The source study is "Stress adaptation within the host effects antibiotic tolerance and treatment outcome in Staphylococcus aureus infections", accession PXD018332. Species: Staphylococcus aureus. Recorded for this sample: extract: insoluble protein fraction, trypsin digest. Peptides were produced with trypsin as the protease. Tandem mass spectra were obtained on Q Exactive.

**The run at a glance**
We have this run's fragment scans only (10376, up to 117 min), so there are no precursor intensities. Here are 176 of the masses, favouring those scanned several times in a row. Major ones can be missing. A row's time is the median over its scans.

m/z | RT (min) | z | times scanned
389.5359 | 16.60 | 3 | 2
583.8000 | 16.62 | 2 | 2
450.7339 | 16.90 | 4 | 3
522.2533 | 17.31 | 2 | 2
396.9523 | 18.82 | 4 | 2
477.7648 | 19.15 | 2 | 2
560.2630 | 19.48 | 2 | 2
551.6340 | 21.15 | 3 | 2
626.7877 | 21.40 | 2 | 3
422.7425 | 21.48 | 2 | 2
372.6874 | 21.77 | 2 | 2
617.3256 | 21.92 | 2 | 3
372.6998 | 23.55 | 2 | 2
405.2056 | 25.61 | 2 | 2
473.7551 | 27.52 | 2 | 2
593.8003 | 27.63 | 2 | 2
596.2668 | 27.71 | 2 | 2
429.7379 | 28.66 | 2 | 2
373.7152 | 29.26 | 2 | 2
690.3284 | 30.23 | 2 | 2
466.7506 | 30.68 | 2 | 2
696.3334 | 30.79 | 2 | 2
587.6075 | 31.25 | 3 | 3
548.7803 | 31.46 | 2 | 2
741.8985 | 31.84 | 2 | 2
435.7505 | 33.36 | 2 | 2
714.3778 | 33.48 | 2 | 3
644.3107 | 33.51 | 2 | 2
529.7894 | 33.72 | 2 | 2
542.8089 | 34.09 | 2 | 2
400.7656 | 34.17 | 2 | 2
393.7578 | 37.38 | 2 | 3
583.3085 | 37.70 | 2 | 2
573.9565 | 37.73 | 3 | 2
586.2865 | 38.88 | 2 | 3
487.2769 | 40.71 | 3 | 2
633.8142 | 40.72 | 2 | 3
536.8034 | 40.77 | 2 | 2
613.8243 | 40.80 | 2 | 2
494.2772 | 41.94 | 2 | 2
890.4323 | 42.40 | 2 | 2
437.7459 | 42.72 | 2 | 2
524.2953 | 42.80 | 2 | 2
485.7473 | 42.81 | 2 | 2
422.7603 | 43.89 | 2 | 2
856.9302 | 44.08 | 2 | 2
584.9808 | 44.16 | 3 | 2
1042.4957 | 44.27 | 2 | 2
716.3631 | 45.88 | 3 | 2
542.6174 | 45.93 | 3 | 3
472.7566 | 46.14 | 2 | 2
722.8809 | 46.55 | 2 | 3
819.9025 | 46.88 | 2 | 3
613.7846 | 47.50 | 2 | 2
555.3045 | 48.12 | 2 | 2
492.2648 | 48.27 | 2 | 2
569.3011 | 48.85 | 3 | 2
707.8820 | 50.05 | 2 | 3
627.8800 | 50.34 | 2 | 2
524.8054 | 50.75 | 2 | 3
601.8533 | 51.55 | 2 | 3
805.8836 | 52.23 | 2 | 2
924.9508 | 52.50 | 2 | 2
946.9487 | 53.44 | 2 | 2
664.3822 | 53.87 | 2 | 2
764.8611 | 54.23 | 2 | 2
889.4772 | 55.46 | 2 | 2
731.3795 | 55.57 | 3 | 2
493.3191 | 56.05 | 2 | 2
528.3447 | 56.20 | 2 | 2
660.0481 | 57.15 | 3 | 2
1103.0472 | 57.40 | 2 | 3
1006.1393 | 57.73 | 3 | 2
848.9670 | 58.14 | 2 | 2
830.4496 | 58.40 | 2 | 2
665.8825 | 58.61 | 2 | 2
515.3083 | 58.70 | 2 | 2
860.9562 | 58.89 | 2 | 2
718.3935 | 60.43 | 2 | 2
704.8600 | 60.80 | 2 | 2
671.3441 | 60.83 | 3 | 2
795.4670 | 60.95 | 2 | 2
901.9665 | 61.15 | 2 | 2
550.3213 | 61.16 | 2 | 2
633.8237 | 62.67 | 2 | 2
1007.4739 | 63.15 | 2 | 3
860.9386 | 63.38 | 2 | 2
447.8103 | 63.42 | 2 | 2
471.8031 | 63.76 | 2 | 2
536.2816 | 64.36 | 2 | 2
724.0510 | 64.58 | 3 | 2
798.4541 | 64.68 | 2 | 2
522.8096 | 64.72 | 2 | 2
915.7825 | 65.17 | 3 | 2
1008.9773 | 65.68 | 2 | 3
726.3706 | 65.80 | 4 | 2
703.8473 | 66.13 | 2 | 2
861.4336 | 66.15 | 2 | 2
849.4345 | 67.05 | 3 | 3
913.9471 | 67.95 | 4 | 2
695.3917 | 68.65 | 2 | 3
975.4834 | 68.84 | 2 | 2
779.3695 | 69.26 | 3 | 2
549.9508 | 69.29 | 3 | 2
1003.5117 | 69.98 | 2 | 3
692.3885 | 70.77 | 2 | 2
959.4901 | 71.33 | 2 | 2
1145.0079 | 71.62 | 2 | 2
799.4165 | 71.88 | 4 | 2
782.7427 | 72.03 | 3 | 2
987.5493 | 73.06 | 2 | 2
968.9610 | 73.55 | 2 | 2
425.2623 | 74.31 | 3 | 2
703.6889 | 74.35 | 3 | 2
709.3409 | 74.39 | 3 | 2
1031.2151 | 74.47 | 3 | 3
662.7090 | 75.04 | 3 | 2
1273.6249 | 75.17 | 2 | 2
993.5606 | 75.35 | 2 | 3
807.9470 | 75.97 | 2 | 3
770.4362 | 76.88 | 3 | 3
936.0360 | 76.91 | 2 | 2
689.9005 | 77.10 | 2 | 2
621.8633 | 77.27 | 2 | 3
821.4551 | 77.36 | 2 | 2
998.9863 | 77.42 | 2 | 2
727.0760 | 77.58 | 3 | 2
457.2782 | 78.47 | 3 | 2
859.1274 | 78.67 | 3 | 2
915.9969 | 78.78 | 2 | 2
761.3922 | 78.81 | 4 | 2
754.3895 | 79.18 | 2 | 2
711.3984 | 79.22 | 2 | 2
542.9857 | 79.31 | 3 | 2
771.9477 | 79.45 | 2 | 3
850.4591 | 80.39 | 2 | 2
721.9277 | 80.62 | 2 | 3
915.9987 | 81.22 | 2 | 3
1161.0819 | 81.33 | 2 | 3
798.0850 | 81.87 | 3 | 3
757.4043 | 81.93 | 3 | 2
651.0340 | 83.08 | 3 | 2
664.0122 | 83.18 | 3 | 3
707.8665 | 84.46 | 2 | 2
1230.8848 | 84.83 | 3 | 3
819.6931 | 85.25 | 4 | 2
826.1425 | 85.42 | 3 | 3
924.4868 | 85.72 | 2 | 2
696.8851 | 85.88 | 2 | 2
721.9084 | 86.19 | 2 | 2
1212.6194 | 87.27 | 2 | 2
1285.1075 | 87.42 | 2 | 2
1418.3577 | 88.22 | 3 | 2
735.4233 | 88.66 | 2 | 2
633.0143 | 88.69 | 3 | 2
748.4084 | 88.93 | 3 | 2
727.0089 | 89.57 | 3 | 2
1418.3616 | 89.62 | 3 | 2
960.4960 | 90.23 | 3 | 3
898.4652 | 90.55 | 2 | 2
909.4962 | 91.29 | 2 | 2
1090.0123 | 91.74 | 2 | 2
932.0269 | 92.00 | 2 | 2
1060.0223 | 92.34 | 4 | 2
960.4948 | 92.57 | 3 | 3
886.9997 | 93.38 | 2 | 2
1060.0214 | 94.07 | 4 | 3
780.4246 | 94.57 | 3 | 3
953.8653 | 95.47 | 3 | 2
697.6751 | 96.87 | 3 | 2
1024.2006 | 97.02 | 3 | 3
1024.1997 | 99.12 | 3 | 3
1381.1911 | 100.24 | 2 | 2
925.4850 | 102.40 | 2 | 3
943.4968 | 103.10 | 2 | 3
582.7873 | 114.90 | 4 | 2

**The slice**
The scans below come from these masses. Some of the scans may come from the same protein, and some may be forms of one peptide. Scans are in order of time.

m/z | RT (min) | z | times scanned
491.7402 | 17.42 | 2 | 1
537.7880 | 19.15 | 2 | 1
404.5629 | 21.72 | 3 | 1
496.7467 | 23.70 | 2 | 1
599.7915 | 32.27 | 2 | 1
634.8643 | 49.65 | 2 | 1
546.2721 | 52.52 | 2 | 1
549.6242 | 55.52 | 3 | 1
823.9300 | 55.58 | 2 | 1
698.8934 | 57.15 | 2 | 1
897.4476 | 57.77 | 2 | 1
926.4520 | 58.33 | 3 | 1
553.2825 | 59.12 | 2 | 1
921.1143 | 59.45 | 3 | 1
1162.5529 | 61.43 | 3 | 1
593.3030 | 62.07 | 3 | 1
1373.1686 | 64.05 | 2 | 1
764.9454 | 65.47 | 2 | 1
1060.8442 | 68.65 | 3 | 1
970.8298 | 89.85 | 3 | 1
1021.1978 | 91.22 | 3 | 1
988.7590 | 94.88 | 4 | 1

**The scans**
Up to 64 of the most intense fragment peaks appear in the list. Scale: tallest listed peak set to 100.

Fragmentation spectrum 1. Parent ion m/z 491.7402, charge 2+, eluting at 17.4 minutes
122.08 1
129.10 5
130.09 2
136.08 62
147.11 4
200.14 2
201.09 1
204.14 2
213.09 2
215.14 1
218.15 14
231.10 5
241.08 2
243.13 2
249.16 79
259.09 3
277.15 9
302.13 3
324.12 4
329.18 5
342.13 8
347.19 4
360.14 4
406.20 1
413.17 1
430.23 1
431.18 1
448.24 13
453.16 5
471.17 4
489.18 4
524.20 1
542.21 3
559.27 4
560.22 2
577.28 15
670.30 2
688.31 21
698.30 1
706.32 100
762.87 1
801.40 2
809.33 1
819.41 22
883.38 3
Explained peaks: y1 +K (147.11); y2 +A (218.15); y3 +E (347.19); y4 +T (448.24); y5 +E (577.28); y6 +E (706.32); y7 +I (819.41); b2 +YI (277.15); b3 +E (406.20); y1-H2O (129.10); y1-NH3 (130.09); y2-H2O (200.14); y3-H2O (329.18); y4-H2O (430.23); y5-H2O (559.27); y6-H2O (688.31); y7-H2O (801.40); a2 (249.16); internal EA (201.09); internal ET-H2O (213.09); internal IE-CO (215.14); internal ET (231.10); internal EE-H2O (241.08); internal IE (243.13); internal EE (259.09); internal TEA (302.13); internal EET-H2O (342.13); internal EET (360.14); internal ETEA (431.18); internal EETE (489.18); Imm-Y (136.08)
Likeliest peptide: YIEETEAK (confident, 99%)
Protein: 2,3-bisphosphoglycerate-independent phosphoglycerate mutase (gpmI, P64269)

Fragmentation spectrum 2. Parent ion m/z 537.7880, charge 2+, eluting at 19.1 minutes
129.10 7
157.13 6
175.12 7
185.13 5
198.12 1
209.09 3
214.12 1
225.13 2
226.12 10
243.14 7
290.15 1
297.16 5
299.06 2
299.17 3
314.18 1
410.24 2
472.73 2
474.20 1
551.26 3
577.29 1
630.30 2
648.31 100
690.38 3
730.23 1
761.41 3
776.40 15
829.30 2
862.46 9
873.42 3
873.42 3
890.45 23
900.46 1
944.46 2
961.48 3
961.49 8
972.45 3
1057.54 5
Explained peaks: y1 +R (175.12); y2 +D (290.15); y4 +NF (551.26); y5 +P (648.31); y6 +K (776.40); y7 +N (890.45); y8 +A (961.49); b2 +LA (185.13); b3 +N (299.17); b8 (900.46); y5-H2O (630.30); y7-NH3 (873.42); y8-NH3 (944.46); y8-NH3++ (472.73); b4-NH3 (410.24); a2 (157.13); internal NK (243.14); internal ANK (314.18); internal PNFD (474.20)
Likeliest peptide: LANKPNFDR (confident, 99%)
Protein: 2,3-bisphosphoglycerate-independent phosphoglycerate mutase (gpmI, P64269)

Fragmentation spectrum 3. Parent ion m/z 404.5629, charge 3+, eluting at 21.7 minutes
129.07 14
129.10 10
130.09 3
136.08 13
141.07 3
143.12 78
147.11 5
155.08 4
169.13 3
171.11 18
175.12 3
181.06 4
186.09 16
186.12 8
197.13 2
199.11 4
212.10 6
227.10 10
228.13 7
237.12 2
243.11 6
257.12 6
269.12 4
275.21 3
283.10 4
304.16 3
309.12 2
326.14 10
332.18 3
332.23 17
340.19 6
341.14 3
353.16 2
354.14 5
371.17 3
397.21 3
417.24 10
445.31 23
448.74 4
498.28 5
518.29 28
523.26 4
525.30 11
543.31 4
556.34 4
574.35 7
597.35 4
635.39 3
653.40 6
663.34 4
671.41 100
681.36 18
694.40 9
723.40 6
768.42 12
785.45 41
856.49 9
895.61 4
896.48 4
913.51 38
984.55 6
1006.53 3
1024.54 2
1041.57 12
Explained peaks: y1 +K (147.11); y2 +K (275.21); y3 +G (332.23); y4 +I (445.31); y5 +E (574.35); y6 +P (671.41); y7 +N (785.45); y8 +A (856.49); y9 +G (913.51); y10 +A (984.55); y11 +G (1041.57); b2 +GL (171.11); b3 +G (228.13); y1-H2O (129.10); y1-NH3 (130.09); y5-H2O (556.34); y6-H2O (653.40); y7-NH3 (768.42); y9-NH3 (896.48); y9-NH3++ (448.74); y11-NH3 (1024.54); b7-H2O (523.26); a2 (143.12); internal GA (129.07); internal AN (186.09); internal GK (186.12); internal PE-CO (199.11); internal NP (212.10); internal PE (227.10); internal GAN (243.11); internal GAGA (257.12); internal PEI (340.19); internal NPE (341.14); internal PEIG (397.21); internal PEIGK (525.30)
Likeliest peptide: GLGAGANPEIGKK (confident, 99%)
Protein: Cell division protein FtsZ (ftsZ, P0A031)

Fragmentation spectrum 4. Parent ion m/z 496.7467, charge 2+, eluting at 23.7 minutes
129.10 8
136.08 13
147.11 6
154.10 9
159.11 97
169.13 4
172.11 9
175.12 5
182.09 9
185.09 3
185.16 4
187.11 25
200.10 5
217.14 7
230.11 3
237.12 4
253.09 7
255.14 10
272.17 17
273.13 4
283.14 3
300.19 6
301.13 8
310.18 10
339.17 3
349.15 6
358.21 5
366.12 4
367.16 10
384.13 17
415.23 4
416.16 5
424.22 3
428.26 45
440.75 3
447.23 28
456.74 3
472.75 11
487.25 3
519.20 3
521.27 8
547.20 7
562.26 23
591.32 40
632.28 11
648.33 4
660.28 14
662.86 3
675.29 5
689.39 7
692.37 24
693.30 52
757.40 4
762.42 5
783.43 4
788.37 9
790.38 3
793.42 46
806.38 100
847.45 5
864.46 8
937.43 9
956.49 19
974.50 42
Explained peaks: y1 +K (147.11); y2 +Y (310.18); y3 +H (447.23); y4 +D (562.26); y5 +M (693.30); y6 +I (806.38); b2 +SV (187.11); b3 +I (300.19); y1-H2O (129.10); y5-H2O (675.29); y6-H2O (788.37); a2 (159.11); internal DH (253.09); internal HY-CO (273.13); internal HY (301.13); internal MDH (384.13); internal DHY (416.16); internal MDHY (547.20); Imm-Y (136.08)
Likeliest peptide: SVIMDHYK (confident, 99%)
Protein: Iron-sulfur cluster assembly scaffold protein IscU (uscU, W8TN88)
Another precursor seems to contribute: QATTYGVPR [z=2] - y1 (175.12); b2 (200.10); y2 (272.17); y4 (428.26); y5 (591.32); y6 (692.37); y7 (793.42); y8 (864.46)

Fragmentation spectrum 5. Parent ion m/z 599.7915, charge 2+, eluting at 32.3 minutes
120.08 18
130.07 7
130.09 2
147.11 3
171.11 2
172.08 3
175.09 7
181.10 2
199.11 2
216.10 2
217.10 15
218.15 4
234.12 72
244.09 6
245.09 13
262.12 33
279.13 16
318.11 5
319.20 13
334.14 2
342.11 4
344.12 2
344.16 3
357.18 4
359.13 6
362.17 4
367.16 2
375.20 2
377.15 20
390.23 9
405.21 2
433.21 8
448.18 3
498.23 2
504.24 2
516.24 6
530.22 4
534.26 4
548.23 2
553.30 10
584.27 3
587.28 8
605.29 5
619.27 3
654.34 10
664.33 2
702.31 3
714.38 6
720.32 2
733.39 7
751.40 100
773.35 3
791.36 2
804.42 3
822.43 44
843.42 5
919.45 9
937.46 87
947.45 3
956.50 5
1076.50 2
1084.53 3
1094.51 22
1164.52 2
Explained peaks: y1 +K (147.11); y2 +A (218.15); y3 +T (319.20); y4 +A (390.23); y5 +Y (553.30); y6 +T (654.34); y7 +P (751.40); y8 +A (822.43); y9 +D (937.46); y10 +F (1084.53); b2 +NF (262.12); b3 +D (377.15); b4 +A (448.18); y1-NH3 (130.09); y7-H2O (733.39); y8-H2O (804.42); y9-H2O (919.45); y10-NH3++ (534.26); b2-NH3 (245.09); b3-H2O (359.13); a2 (234.12); internal PT-CO (171.11); internal PT-H2O (181.10); internal PT (199.11); internal FDA (334.14); internal PTY-H2O (344.16); internal PTY (362.17); internal APTY (433.21); internal PTYATA (605.29); Imm-F (120.08)
Likeliest peptide: NFDAPTYATAK (confident, 99%)
Protein: 2,3-bisphosphoglycerate-independent phosphoglycerate mutase (gpmI, P64269)

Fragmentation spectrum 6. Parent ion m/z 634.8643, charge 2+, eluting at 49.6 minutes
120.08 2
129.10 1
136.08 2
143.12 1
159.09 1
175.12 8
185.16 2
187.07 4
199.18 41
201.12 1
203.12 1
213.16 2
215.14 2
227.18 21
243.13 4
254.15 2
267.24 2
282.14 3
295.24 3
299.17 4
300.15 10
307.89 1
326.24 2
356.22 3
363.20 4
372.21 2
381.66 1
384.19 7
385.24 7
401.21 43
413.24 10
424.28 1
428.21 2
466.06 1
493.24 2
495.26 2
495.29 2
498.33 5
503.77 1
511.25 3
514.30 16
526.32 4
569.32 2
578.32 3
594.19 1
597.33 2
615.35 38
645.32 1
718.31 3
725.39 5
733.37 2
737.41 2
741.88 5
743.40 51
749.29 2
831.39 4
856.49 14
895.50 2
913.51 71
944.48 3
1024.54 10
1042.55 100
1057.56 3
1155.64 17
Explained peaks: y1 +R (175.12); y3 +PE (401.21); y4 +L (514.30); y5 +T (615.35); y6 +Q (743.40); y6++ (372.21); y7 +L (856.49); y8 +G (913.51); y9 +E (1042.55); y10 +L (1155.64); y10++ (578.32); b2 +IL (227.18); b3 +E (356.22); b4 +G (413.24); b5 +L (526.32); y3-NH3 (384.19); y5-H2O (597.33); y5-H2O++ (299.17); y6-H2O (725.39); y6-H2O++ (363.20); y8-H2O (895.50); y9-H2O (1024.54); y10-H2O++ (569.32); b7-H2O (737.41); a2 (199.18); a4 (385.24); a5 (498.33); internal EG (187.07); internal TL (215.14); internal LE (243.13); internal LEG-H2O (282.14); internal LEG (300.15); internal EGLQ (428.21)
Likeliest peptide: ILEGLQTLPER (confident, 99%)
Protein: DinB superfamily protein (NCTC8317_02637, A0AB74Q4W8)

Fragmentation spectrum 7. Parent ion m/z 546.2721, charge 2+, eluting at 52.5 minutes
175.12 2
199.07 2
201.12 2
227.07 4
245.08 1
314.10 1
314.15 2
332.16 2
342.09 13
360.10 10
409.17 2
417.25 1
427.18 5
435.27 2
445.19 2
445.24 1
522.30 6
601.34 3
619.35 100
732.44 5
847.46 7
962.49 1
Explained peaks: y1 +R (175.12); y3 +FI (435.27); y4 +S (522.30); y5 +P (619.35); y6 +I (732.44); y7 +D (847.46); y8 +D (962.49); b2 +ED (245.08); b3 +D (360.10); y5-H2O (601.34); b2-H2O (227.07); b3-H2O (342.09); internal PSF-H2O (314.15); internal PSF (332.16); internal IPSF (445.24)
Likeliest peptide: EDDIPSFIR (confident, 99%)
Protein: Cell division protein FtsZ (ftsZ, P0A031)

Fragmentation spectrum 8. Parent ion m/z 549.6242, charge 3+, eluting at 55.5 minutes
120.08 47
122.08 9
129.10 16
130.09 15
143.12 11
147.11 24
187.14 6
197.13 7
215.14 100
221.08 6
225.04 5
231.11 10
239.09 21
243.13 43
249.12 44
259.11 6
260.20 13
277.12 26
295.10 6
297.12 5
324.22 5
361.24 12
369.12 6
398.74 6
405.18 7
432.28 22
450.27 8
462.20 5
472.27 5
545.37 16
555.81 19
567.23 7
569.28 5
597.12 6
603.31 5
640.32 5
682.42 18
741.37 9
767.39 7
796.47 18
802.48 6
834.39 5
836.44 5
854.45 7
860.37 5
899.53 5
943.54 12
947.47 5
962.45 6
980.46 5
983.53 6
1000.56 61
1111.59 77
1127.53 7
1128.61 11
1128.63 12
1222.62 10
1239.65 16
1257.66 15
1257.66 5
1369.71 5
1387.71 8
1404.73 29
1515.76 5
Explained peaks: y1 +K (147.11); y2 +L (260.20); y3 +T (361.24); y4 +A (432.28); y5 +L (545.37); y6 +H (682.42); y7 +N (796.47); y7++ (398.74); y8 +F (943.54); y8++ (472.27); y9 +G (1000.56); y10 +Q (1128.61); y11 +E (1257.66); y12 +F (1404.73); y13++ +E (767.39); b2 +LE (243.13); y1-H2O (129.10); y1-NH3 (130.09); y9-NH3 (983.53); y10-NH3 (1111.59); y10-H2O++ (555.81); y11-H2O (1239.65); y12-NH3 (1387.71); y13-H2O (1515.76); a2 (215.14); internal EF-CO (249.12); internal EF-H2O (259.11); internal EF (277.12); internal FEQ (405.18); internal FEQG (462.20); Imm-F (120.08)
Likeliest peptide: LEFEQGFNHLATLK (confident, 99%)
Protein: Cell division protein FtsZ (ftsZ, P0A031)

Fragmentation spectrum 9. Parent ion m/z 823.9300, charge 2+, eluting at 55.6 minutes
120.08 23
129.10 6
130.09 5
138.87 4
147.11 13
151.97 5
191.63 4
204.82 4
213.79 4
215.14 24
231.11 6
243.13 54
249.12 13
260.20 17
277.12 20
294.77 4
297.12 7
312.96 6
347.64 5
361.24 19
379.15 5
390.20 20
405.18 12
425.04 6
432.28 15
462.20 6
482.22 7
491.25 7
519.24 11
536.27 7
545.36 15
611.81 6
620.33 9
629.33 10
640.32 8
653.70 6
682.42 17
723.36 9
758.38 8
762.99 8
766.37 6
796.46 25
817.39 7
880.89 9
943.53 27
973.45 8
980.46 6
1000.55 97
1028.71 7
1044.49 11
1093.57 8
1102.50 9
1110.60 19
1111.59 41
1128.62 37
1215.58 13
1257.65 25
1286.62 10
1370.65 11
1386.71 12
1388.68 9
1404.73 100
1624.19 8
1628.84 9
Same neutral mass as scan 8, in a different charge state and at about the same time. Shared peaks include that scan's y5, y6, y7, y8, y9, y10, y11 and y12.
Explained peaks: y1 +K (147.11); y2 +L (260.20); y3 +T (361.24); y4 +A (432.28); y5 +L (545.36); y6 +H (682.42); y7 +N (796.46); y8 +F (943.53); y9 +G (1000.55); y10 +Q (1128.62); y11 +E (1257.65); y11++ (629.33); y12 +F (1404.73); b2 +LE (243.13); b3 +F (390.20); b4 +E (519.24); b9 (1102.50); b10 +L (1215.58); b11 +A (1286.62); y1-H2O (129.10); y1-NH3 (130.09); y10-H2O (1110.60); y10-NH3 (1111.59); y11-H2O++ (620.33); y12-H2O (1386.71); y13-H2O++ (758.38); a2 (215.14); a4 (491.25); internal EF-CO (249.12); internal EF (277.12); internal FEQ (405.18); internal FEQG (462.20); Imm-F (120.08)
Likeliest peptide: LEFEQGFNHLATLK (confident, 99%)
Protein: Cell division protein FtsZ (ftsZ, P0A031)

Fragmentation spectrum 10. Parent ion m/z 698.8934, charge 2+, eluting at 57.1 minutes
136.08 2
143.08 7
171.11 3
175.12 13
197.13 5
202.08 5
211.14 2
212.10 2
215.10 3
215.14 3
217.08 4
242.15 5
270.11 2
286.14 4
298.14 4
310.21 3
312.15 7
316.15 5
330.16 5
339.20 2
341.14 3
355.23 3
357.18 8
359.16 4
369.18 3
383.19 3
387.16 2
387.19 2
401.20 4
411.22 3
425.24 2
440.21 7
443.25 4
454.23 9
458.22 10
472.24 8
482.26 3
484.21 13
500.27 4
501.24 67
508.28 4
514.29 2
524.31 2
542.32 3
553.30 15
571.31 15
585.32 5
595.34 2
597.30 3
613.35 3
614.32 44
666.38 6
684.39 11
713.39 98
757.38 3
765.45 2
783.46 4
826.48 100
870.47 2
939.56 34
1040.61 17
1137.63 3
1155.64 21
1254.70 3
Explained peaks: y1 +R (175.12); y4 +PND (501.24); y5 +I (614.32); y6 +V (713.39); y7 +I (826.48); y8 +L (939.56); y9 +T (1040.61); y10 +D (1155.64); y11 +V (1254.70); b2 +AA (143.08); b3 +V (242.15); b4 +D (357.18); b5 +T (458.22); b6 +L (571.31); b7 +I (684.39); b8 +V (783.46); y3-NH3 (387.16); y4-NH3 (484.21); y5-NH3 (597.30); y10-H2O (1137.63); b5-H2O (440.21); b6-H2O (553.30); b7-H2O (666.38); b8-H2O (765.45); internal AV (171.11); internal TL-H2O (197.13); internal IP (211.14); internal PN (212.10); internal VD (215.10); internal TL (215.14); internal DT (217.08); internal AVD (286.14); internal VDT-H2O (298.14); internal VIP (310.21); internal DTL-H2O (312.15); internal VDT (316.15); internal DTL (330.16); internal AVDT (387.19); internal DTLI (443.25)
Likeliest peptide: AAVDTLIVIPNDR (confident, 99%)
Protein: Cell division protein FtsZ (ftsZ, P0A031)

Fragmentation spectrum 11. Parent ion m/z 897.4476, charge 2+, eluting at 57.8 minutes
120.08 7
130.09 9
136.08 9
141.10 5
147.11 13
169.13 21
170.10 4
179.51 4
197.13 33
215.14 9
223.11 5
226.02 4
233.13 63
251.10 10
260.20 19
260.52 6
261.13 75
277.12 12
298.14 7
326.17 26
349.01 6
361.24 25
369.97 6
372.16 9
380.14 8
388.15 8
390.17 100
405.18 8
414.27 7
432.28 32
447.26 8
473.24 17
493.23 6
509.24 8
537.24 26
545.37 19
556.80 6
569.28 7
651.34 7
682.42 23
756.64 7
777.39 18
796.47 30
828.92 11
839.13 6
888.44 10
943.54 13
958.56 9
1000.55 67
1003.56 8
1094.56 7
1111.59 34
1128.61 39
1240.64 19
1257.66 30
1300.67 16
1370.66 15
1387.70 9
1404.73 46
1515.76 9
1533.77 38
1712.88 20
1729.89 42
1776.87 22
Compared with scan 8, this peptide measures about 147.03 Da heavier. Recurring here: that scan's y5, y6, y7, y8, y9, y10, y11 and y12. Moved by the same mass: scan 8's b2 to 390.17 (b3 here).
Explained peaks: y1 +K (147.11); y2 +L (260.20); y3 +T (361.24); y4 +A (432.28); y5 +L (545.37); y6 +H (682.42); y7 +N (796.47); y8 +F (943.54); y9 +G (1000.55); y10 +Q (1128.61); y11 +E (1257.66); y12 +F (1404.73); y13 +E (1533.77); b2 +M[+15.9949]L (261.13); b3 +E (390.17); b4 +F (537.24); y1-NH3 (130.09); y4-H2O (414.27); y10-NH3 (1111.59); y11-NH3 (1240.64); y12-NH3 (1387.70); y13-H2O (1515.76); b2-CH4SO (197.13); b3-CH4SO (326.17); b3-H2O (372.16); b4-CH4SO (473.24); a2 (233.13); a4 (509.24); parent-H2O++ (888.44); internal TL (215.14); internal EF (277.12); internal FEQ (405.18); Imm-F (120.08)
Likeliest peptide: M[+15.9949]LEFEQGFNHLATLK (confident, 99%)
Protein: Cell division protein FtsZ (ftsZ, P0A031)

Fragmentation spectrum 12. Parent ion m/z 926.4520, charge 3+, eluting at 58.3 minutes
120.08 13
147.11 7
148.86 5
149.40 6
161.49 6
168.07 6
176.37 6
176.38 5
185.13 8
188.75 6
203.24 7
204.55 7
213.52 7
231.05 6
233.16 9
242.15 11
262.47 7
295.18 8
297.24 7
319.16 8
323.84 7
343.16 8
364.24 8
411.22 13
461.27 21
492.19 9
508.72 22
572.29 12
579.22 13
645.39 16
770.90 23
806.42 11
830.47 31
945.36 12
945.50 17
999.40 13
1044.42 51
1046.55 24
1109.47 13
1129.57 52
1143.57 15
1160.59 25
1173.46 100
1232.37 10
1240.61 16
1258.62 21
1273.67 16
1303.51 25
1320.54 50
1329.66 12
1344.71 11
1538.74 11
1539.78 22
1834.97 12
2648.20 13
Explained peaks: y1 +K (147.11); y4 +NLS (461.27); y6 +AL (645.39); y8 +GQ (830.47); y9 +D (945.50); y10 +T (1046.55); y11 +N (1160.59); y12 +I (1273.67); y13 +A (1344.71); b8 (945.36); b9 +V (1044.42); b10 +E (1173.46); b11 +F (1320.54); y11-NH3 (1143.57); y11-NH3++ (572.29); b10-CH4SO (1109.47); b11-NH3 (1303.51); internal IA (185.13); internal NVE (343.16); Imm-F (120.08)
Likeliest peptide: M[+15.9949]IDHGM[+15.9949]NNVEFIAINTDGQALNLSK (fairly confident, 90%)
Protein: Cell division protein FtsZ (ftsZ, P0A031)

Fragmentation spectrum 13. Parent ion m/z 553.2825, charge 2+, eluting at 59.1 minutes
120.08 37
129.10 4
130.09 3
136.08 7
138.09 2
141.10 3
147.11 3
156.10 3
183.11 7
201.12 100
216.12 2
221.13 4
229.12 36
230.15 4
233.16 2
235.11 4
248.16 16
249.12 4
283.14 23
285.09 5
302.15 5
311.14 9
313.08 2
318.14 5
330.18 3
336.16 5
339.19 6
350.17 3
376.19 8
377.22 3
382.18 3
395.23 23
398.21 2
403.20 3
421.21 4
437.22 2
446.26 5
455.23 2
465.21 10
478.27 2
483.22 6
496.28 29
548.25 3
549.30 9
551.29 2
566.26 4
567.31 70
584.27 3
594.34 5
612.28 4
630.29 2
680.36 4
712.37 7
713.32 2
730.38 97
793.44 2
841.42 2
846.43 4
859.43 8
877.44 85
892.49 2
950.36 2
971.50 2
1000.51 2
Explained peaks: y1 +K (147.11); y2 +T (248.16); y3 +F (395.23); y4 +T (496.28); y5 +A (567.31); y6 +Y (730.38); y7 +F (877.44); b2 +DL (229.12); b3 +F (376.19); y1-H2O (129.10); y1-NH3 (130.09); y2-H2O (230.15); y3-H2O (377.22); y4-H2O (478.27); y5-H2O (549.30); y6-H2O (712.37); y7-H2O (859.43); a2 (201.12); internal TF-CO (221.13); internal YA (235.11); internal TF (249.12); internal FY-CO (283.14); internal FY (311.14); internal YAT-H2O (318.14); internal YAT (336.16); internal TFT (350.17); internal FYA (382.18); internal ATFT (421.21); internal FYAT (483.22); Imm-F (120.08); Imm-Y (136.08)
Likeliest peptide: DLFYATFTK (confident, 99%)
Protein: 2,3-bisphosphoglycerate-independent phosphoglycerate mutase (gpmI, P64269)

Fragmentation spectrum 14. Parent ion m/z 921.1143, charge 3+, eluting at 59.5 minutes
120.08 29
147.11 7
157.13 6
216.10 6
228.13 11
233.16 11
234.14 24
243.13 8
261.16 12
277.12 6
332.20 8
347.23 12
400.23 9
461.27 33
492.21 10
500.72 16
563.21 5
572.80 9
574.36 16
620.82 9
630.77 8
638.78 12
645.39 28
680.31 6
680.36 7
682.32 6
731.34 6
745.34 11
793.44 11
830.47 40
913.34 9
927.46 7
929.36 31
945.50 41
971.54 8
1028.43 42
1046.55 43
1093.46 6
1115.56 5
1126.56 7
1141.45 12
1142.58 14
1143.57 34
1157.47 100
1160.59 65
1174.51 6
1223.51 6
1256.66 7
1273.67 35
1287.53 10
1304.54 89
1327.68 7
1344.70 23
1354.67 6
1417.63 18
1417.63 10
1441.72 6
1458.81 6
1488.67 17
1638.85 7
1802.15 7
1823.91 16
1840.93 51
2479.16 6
Against scan 12, this peptide measures about 16.01 Da lighter. Recurring here: scan 12's y4, y6, y8, y9, y10, y11, y12 and y13. Moved by the same mass: scan 12's b8 to 929.36, b9 to 1028.43, b10 to 1157.47, b11 to 1304.54.
Explained peaks: y1 +K (147.11); y2 +S (234.14); y3 +L (347.23); y4 +N (461.27); y5 +L (574.36); y6 +A (645.39); y8 +GQ (830.47); y9 +D (945.50); y10 +T (1046.55); y11 +N (1160.59); y12 +I (1273.67); y13 +A (1344.70); b8 (929.36); b9 +V (1028.43); b10 +E (1157.47); b11 +F (1304.54); b12 +I (1417.63); b13 +A (1488.67); y11-H2O (1142.58); y11-NH3 (1143.57); y12-NH3 (1256.66); y13-NH3 (1327.68); internal NT (216.10); internal IN (228.13); internal FI-CO (233.16); internal FI (261.16); internal EF (277.12); internal FIA (332.20); Imm-F (120.08)
Likeliest peptide: MIDHGM[+15.9949]NNVEFIAINTDGQALNLSK (leaning, 80%) / M[+15.9949]IDHGMNNVEFIAINTDGQALNLSK (doubtful, 15%)
The peaks do not settle the modification site.
Protein: Cell division protein FtsZ (ftsZ, P0A031)

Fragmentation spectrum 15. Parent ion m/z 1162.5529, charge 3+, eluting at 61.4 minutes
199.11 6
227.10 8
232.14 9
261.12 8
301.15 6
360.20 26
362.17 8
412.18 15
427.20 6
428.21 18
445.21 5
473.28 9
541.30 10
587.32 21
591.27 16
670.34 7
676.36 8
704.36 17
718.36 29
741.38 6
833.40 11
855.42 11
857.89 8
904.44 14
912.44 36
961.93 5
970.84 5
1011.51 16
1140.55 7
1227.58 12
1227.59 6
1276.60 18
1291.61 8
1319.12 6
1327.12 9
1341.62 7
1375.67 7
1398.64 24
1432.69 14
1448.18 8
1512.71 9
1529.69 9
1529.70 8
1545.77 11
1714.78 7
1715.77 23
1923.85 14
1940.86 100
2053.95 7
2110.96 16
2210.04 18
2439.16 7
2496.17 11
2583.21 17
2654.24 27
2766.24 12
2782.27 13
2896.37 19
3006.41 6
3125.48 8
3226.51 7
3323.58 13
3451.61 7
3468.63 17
Explained peaks: y2 +GR (232.14); y4 +GA (360.20); y5 +I (473.28); y6 +N (587.32); y7 +M (718.36); y8 +H (855.42); y8++ (428.21); y9 +G (912.44); y10 +V (1011.51); y11 +E (1140.55); y12 +S (1227.59); y13 +N (1341.62); y14 +G (1398.64); y15 +M (1529.69); y17 +GQ (1714.78); y17++ (857.89); y19 +PE (1940.86); y20 +L (2053.95); y21 +G (2110.96); y22 +V (2210.04); y26++ (1291.61); y27++ +A (1327.12); y28 +E (2782.27); y29++ +I (1448.18); b2 +YP (261.12); b3 +T (362.17); b5 +TQ (591.27); b6 +I (704.36); b7 +E (833.40); b8 +A (904.44); b12 (1276.60); b13 +V (1375.67); b14 +G (1432.69); b15 +L (1545.77); y19-NH3 (1923.85); y19-H2O++ (961.93); y30-NH3 (3006.41); b4-H2O (445.21); a6 (676.36); internal PT (199.11); internal PE (227.10); internal PEGQ (412.18); internal PTTQI (541.30); internal PTTQIE (670.34)
Likeliest peptide: YPTTQIEASGLDVGLPEGQMGNSEVGHMNIGAGR (confident, 98%)
Protein: 2,3-bisphosphoglycerate-independent phosphoglycerate mutase (gpmI, P64269)

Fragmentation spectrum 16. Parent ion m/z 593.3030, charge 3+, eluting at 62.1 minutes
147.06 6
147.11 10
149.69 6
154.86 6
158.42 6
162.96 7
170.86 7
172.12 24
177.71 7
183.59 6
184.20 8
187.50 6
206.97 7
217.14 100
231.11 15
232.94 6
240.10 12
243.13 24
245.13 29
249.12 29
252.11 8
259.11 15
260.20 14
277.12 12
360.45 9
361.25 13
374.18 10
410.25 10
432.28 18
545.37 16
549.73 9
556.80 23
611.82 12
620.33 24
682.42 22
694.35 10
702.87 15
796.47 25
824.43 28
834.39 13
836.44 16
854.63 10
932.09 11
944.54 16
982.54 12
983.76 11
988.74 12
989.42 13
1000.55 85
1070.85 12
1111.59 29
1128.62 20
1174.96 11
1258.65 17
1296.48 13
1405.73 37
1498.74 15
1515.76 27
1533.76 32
Compared with scan 11, this peptide measures about 15.99 Da lighter. The peaks in common include scan 11's y3, y4, y5, y6, y7, y9, y10 and y13. Shifted by that mass: scan 11's b2 to 245.13, b3 to 374.18.
Explained peaks: y1 +K (147.11); y2 +L (260.20); y3 +T (361.25); y4 +A (432.28); y5 +L (545.37); y6 +H (682.42); y7 +N (796.47); y9 +GF (1000.55); y10 +Q (1128.62); y12++ +FE (702.87); y13 +E (1533.76); b2 +ML (245.13); b3 +E (374.18); y9-H2O (982.54); y10-NH3 (1111.59); y11-H2O++ (620.33); y12-NH3++ (694.35); y13-H2O (1515.76); a2 (217.14); internal LE (243.13); internal EF-CO (249.12); internal NH (252.11); internal EF-H2O (259.11); internal EF (277.12)
Likeliest peptide: MLEFEQGFNHLATLK (confident, 99%)
Protein: Cell division protein FtsZ (ftsZ, P0A031)

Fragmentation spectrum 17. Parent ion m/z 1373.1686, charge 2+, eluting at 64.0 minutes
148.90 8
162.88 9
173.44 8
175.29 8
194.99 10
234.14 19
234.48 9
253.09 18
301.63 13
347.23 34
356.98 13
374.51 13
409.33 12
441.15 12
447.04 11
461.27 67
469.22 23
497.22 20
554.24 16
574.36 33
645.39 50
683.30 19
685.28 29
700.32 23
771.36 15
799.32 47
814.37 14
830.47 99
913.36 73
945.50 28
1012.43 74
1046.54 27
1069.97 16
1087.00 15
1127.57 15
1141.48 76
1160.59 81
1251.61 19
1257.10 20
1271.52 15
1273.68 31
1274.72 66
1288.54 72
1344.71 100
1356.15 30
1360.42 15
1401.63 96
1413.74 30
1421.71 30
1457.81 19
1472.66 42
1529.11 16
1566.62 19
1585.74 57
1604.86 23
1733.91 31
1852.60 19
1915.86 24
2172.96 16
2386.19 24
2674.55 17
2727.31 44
Compared with scan 12, the neutral mass is about 32.01 Da lighter. Shared peaks include that scan's y4, y6, y8, y9, y10, y11, y12 and y13. Shifted by that mass: that scan's b8 to 913.36, b9 to 1012.43, b11 to 1288.54.
Explained peaks: y2 +SK (234.14); y3 +L (347.23); y4 +N (461.27); y5 +L (574.36); y6 +A (645.39); y8 +GQ (830.47); y9 +D (945.50); y10 +T (1046.54); y11 +N (1160.59); y12 +I (1273.68); y13 +A (1344.71); y14 +I (1457.81); y15 +F (1604.86); y16 +E (1733.91); y22 (2386.19); b4 (497.22); b5 +G (554.24); b6 +M (685.28); b7 +N (799.32); b8 +N (913.36); b9 +V (1012.43); b10 +E (1141.48); b11 +F (1288.54); b12 +I (1401.63); b13 +A (1472.66); b14 +I (1585.74); b17 +NTD (1915.86); b11-NH3 (1271.52); a4 (469.22); internal DH (253.09); internal DHGM (441.15)
Likeliest peptide: MIDHGMNNVEFIAINTDGQALNLSK (confident, 99%)
Protein: Cell division protein FtsZ (ftsZ, P0A031)

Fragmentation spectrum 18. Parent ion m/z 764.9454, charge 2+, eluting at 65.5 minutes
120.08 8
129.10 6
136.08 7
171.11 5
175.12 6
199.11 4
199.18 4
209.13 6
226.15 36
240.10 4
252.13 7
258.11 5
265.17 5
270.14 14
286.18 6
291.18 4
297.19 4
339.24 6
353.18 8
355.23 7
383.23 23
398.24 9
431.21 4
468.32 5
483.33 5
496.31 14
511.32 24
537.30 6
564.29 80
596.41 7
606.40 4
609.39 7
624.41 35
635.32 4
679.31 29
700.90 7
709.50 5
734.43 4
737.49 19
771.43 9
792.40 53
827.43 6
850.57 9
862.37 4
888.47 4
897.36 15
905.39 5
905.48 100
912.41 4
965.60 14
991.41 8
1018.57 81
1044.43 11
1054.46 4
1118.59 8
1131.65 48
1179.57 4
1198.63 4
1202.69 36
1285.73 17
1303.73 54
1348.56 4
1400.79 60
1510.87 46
Explained peaks: y1 +R (175.12); y5 (564.29); y6 +D (679.31); y7 +L (792.40); y8 +I (905.48); y9 +I (1018.57); y10 +L (1131.65); y11 +A (1202.69); y12 +T (1303.73); y13 +P (1400.79); y13++ (700.90); b2 +KP (226.15); b4 +TA (398.24); b5 +L (511.32); b6 +I (624.41); b7 +I (737.49); b8 +L (850.57); b9 +D (965.60); y12-H2O (1285.73); b2-NH3 (209.13); b6-H2O (606.40); a5 (483.33); a6 (596.41); a7 (709.50); internal PT-CO (171.11); internal PT (199.11); internal PTA-H2O (252.13); internal PTA (270.14); internal TAL (286.18); internal PTAL (383.23); internal PTALI (496.31); internal PTALII (609.39); Imm-F (120.08)
Likeliest peptide: KPTALIILDGFANR (confident, 99%)
Protein: 2,3-bisphosphoglycerate-independent phosphoglycerate mutase (gpmI, P64269)

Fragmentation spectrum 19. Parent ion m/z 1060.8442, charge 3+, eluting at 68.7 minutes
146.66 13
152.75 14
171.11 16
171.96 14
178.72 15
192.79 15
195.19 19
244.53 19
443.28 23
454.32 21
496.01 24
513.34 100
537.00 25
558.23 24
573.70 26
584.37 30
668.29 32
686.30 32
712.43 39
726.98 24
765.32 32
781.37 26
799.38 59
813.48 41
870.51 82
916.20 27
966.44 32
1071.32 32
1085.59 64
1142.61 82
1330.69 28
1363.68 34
Explained peaks: y5 (513.34); y6 +A (584.37); y8 +GA (712.43); y9 +T (813.48); y10 +G (870.51); y13 +GGT (1085.59); y14 +G (1142.61); b6 (686.30); b7 +I (799.38); b6-H2O (668.29); b7-H2O (781.37); b9-H2O (966.44); internal VA (171.11)
Likeliest peptide: EQIEDAIQGADM[+15.9949]VFVTSGMGGGTGTGAAPVVAK (leaning, 75%) / EQIEDAIQGADMVFVTSGM[+15.9949]GGGTGTGAAPVVAK (doubtful, 15%)
The peaks do not settle the modification site.
Protein: Cell division protein FtsZ (ftsZ, P0A031)

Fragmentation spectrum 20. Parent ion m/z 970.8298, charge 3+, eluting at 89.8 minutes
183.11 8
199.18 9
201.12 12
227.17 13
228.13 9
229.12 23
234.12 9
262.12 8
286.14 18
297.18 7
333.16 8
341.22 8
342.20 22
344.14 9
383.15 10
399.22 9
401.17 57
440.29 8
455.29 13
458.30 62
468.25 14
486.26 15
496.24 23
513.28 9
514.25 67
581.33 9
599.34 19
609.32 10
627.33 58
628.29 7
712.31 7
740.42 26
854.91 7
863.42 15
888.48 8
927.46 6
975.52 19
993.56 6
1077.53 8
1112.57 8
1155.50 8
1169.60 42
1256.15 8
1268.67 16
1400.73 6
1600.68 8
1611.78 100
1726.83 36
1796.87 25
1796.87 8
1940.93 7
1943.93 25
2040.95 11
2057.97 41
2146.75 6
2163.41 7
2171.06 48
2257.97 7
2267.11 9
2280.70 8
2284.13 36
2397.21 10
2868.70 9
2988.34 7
Explained peaks: y4 (458.30); y8 (888.48); y9 +S (975.52); y10 +H (1112.57); y11 +G (1169.60); y12 +V (1268.67); y15 +PDM (1611.78); y16++ +N (863.42); y17 +A (1796.87); y18 +F (1943.93); y19 +N (2057.97); y20 +L (2171.06); y21 +I (2284.13); y22 +I (2397.21); b3 +GDL (286.14); b4 +D (401.17); b5 +L (514.25); b6 +I (627.33); b7 +I (740.42); y4-H2O (440.29); y6-NH3++ (342.20); y16-NH3++ (854.91); y19-NH3 (2040.95); y21-NH3 (2267.11); b4-H2O (383.15); b5-H2O (496.24); b6-H2O (609.32); a5 (486.26); a6 (599.34); internal LI-CO (199.18); internal DL-CO (201.12); internal LI (227.17); internal LN (228.13); internal DL (229.12); internal NF-CO (234.12); internal NF (262.12); internal NFA (333.16); internal ILN (341.22); internal DLD (344.14); internal LDLI (455.29)
Likeliest peptide: GDLDLIILNFANPDMVGHSGMLEPTIK (confident, 99%)
Protein: 2,3-bisphosphoglycerate-independent phosphoglycerate mutase (gpmI, P64269)

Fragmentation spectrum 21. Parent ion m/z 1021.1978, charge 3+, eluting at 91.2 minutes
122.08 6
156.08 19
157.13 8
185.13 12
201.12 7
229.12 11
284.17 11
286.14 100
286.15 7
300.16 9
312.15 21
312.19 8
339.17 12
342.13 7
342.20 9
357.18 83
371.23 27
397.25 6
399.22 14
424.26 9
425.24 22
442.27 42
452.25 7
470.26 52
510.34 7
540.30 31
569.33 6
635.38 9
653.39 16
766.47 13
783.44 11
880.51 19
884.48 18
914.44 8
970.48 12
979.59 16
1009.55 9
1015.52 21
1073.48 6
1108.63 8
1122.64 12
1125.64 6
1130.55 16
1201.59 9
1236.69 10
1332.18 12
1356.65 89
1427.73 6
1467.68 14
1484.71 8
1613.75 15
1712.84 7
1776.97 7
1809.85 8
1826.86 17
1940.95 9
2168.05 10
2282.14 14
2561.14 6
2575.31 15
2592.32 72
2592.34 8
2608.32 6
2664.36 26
Explained peaks: y1 +H (156.08); y2 +K (284.17); y4 +LI (510.34); y7 +GES (783.44); y8 +T (884.48); y9 +M (1015.52); y10 +D (1130.55); y12 +PE (1356.65); y13 +Q (1484.71); y14 +E (1613.75); y16 +NV (1826.86); y17++ +L (970.48); y19 +DL (2168.05); y23 (2592.32); y24++ +A (1332.18); b3 +LGD (286.14); b4 +L (399.22); b5 +A (470.26); b10 (1009.55); b11 +L (1122.64); y13-NH3 (1467.68); y16-NH3 (1809.85); y23-NH3 (2575.31); b5-H2O (452.25); a4 (371.23); a5 (442.27); internal LA-CO (157.13); internal LA (185.13); internal SL (201.12); internal DL (229.12); internal DLA (300.16); internal PTL (312.19); internal VEQ-H2O (339.17); internal PED (342.13); internal LLD (342.20); internal VEQ (357.18); internal PTLLD (540.30); internal PTLLDL (653.39)
Likeliest peptide: LGDLAPTLLDLLNVEQPEDMTGESLIKH (confident, 99%)
Protein: 2,3-bisphosphoglycerate-independent phosphoglycerate mutase (gpmI, P64269)

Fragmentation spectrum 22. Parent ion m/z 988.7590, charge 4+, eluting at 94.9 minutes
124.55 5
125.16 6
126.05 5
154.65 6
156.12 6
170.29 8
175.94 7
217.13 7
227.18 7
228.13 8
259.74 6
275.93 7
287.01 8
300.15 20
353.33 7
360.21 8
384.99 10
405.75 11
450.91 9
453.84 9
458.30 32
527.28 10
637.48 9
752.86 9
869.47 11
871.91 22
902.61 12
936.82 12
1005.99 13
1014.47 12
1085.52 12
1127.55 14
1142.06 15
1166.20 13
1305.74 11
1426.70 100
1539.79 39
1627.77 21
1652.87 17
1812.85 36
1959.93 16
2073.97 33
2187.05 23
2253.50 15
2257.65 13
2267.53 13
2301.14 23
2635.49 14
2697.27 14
Explained peaks: y4 (458.30); y15 (1627.77); y17 +AN (1812.85); y18 +F (1959.93); y19 +N (2073.97); y20 +L (2187.05); b3 +DAL (300.15); b13 (1426.70); b14 +L (1539.79); b15 +I (1652.87); y20-NH3++ (1085.52); y21-NH3++ (1142.06); internal LL (227.18); internal LN (228.13)
Likeliest peptide: DALLEELNKGDLDLIILNFANPDM[+15.9949]VGHSGMLEPTIK (tentative, 45%) / DALLEELNKGDLDLIILNFANPDMVGHSGM[+15.9949]LEPTIK (tentative, 45%)
The peaks do not settle the modification site.
Protein: 2,3-bisphosphoglycerate-independent phosphoglycerate mutase (gpmI, P64269)

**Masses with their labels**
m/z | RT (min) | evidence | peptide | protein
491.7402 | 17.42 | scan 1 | YIEETEAK | gpmI
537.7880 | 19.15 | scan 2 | LANKPNFDR | gpmI
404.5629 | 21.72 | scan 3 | GLGAGANPEIGKK | ftsZ
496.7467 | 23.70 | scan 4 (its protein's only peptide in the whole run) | SVIMDHYK | uscU (rests on one peptide)
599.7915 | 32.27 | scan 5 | NFDAPTYATAK | gpmI
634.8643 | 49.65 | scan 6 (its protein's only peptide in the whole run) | ILEGLQTLPER | DinB superfamily protein (A0AB74Q4W8) (rests on one peptide)
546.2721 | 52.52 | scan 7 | EDDIPSFIR | ftsZ
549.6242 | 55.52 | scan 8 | LEFEQGFNHLATLK | ftsZ
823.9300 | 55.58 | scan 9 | LEFEQGFNHLATLK | ftsZ
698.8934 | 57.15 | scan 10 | AAVDTLIVIPNDR | ftsZ
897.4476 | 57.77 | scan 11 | M[+15.9949]LEFEQGFNHLATLK | ftsZ
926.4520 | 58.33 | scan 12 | M[+15.9949]IDHGM[+15.9949]NNVEFIAINTDGQALNLSK | ftsZ
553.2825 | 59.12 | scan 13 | DLFYATFTK | gpmI
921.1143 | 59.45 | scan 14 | MIDHGM[+15.9949]NNVEFIAINTDGQALNLSK (site uncertain) | ftsZ
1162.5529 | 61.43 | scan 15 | YPTTQIEASGLDVGLPEGQMGNSEVGHMNIGAGR | gpmI
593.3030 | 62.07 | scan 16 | MLEFEQGFNHLATLK | ftsZ
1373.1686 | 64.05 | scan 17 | MIDHGMNNVEFIAINTDGQALNLSK | ftsZ
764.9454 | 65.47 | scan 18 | KPTALIILDGFANR | gpmI
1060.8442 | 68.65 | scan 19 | EQIEDAIQGADM[+15.9949]VFVTSGMGGGTGTGAAPVVAK (site uncertain) | ftsZ
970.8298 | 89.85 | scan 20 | GDLDLIILNFANPDMVGHSGMLEPTIK | gpmI
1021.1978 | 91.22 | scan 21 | LGDLAPTLLDLLNVEQPEDMTGESLIKH | gpmI
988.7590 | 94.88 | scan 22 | DALLEELNKGDLDLIILNFANPDM[+15.9949]VGHSGMLEPTIK (site uncertain) | gpmI

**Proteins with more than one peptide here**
- Scans 1, 2, 5, 13, 15, 18, 20, 21 and 22: 9 peptides of 2,3-bisphosphoglycerate-independent phosphoglycerate mutase (gpmI, P64269). These scans cover residues 4-17, 27-35, 40-73, 163-170, 207-217, 283-291, 375-410 and 478-505 of its 505 residues.
- Scans 3, 7, 8, 9, 10, 11, 12, 14, 16, 17 and 19: 7 peptides of Cell division protein FtsZ (ftsZ, P0A031). These scans cover residues 1-15, 30-54, 68-80, 87-119, 156-168 and 370-378 of its 390 residues.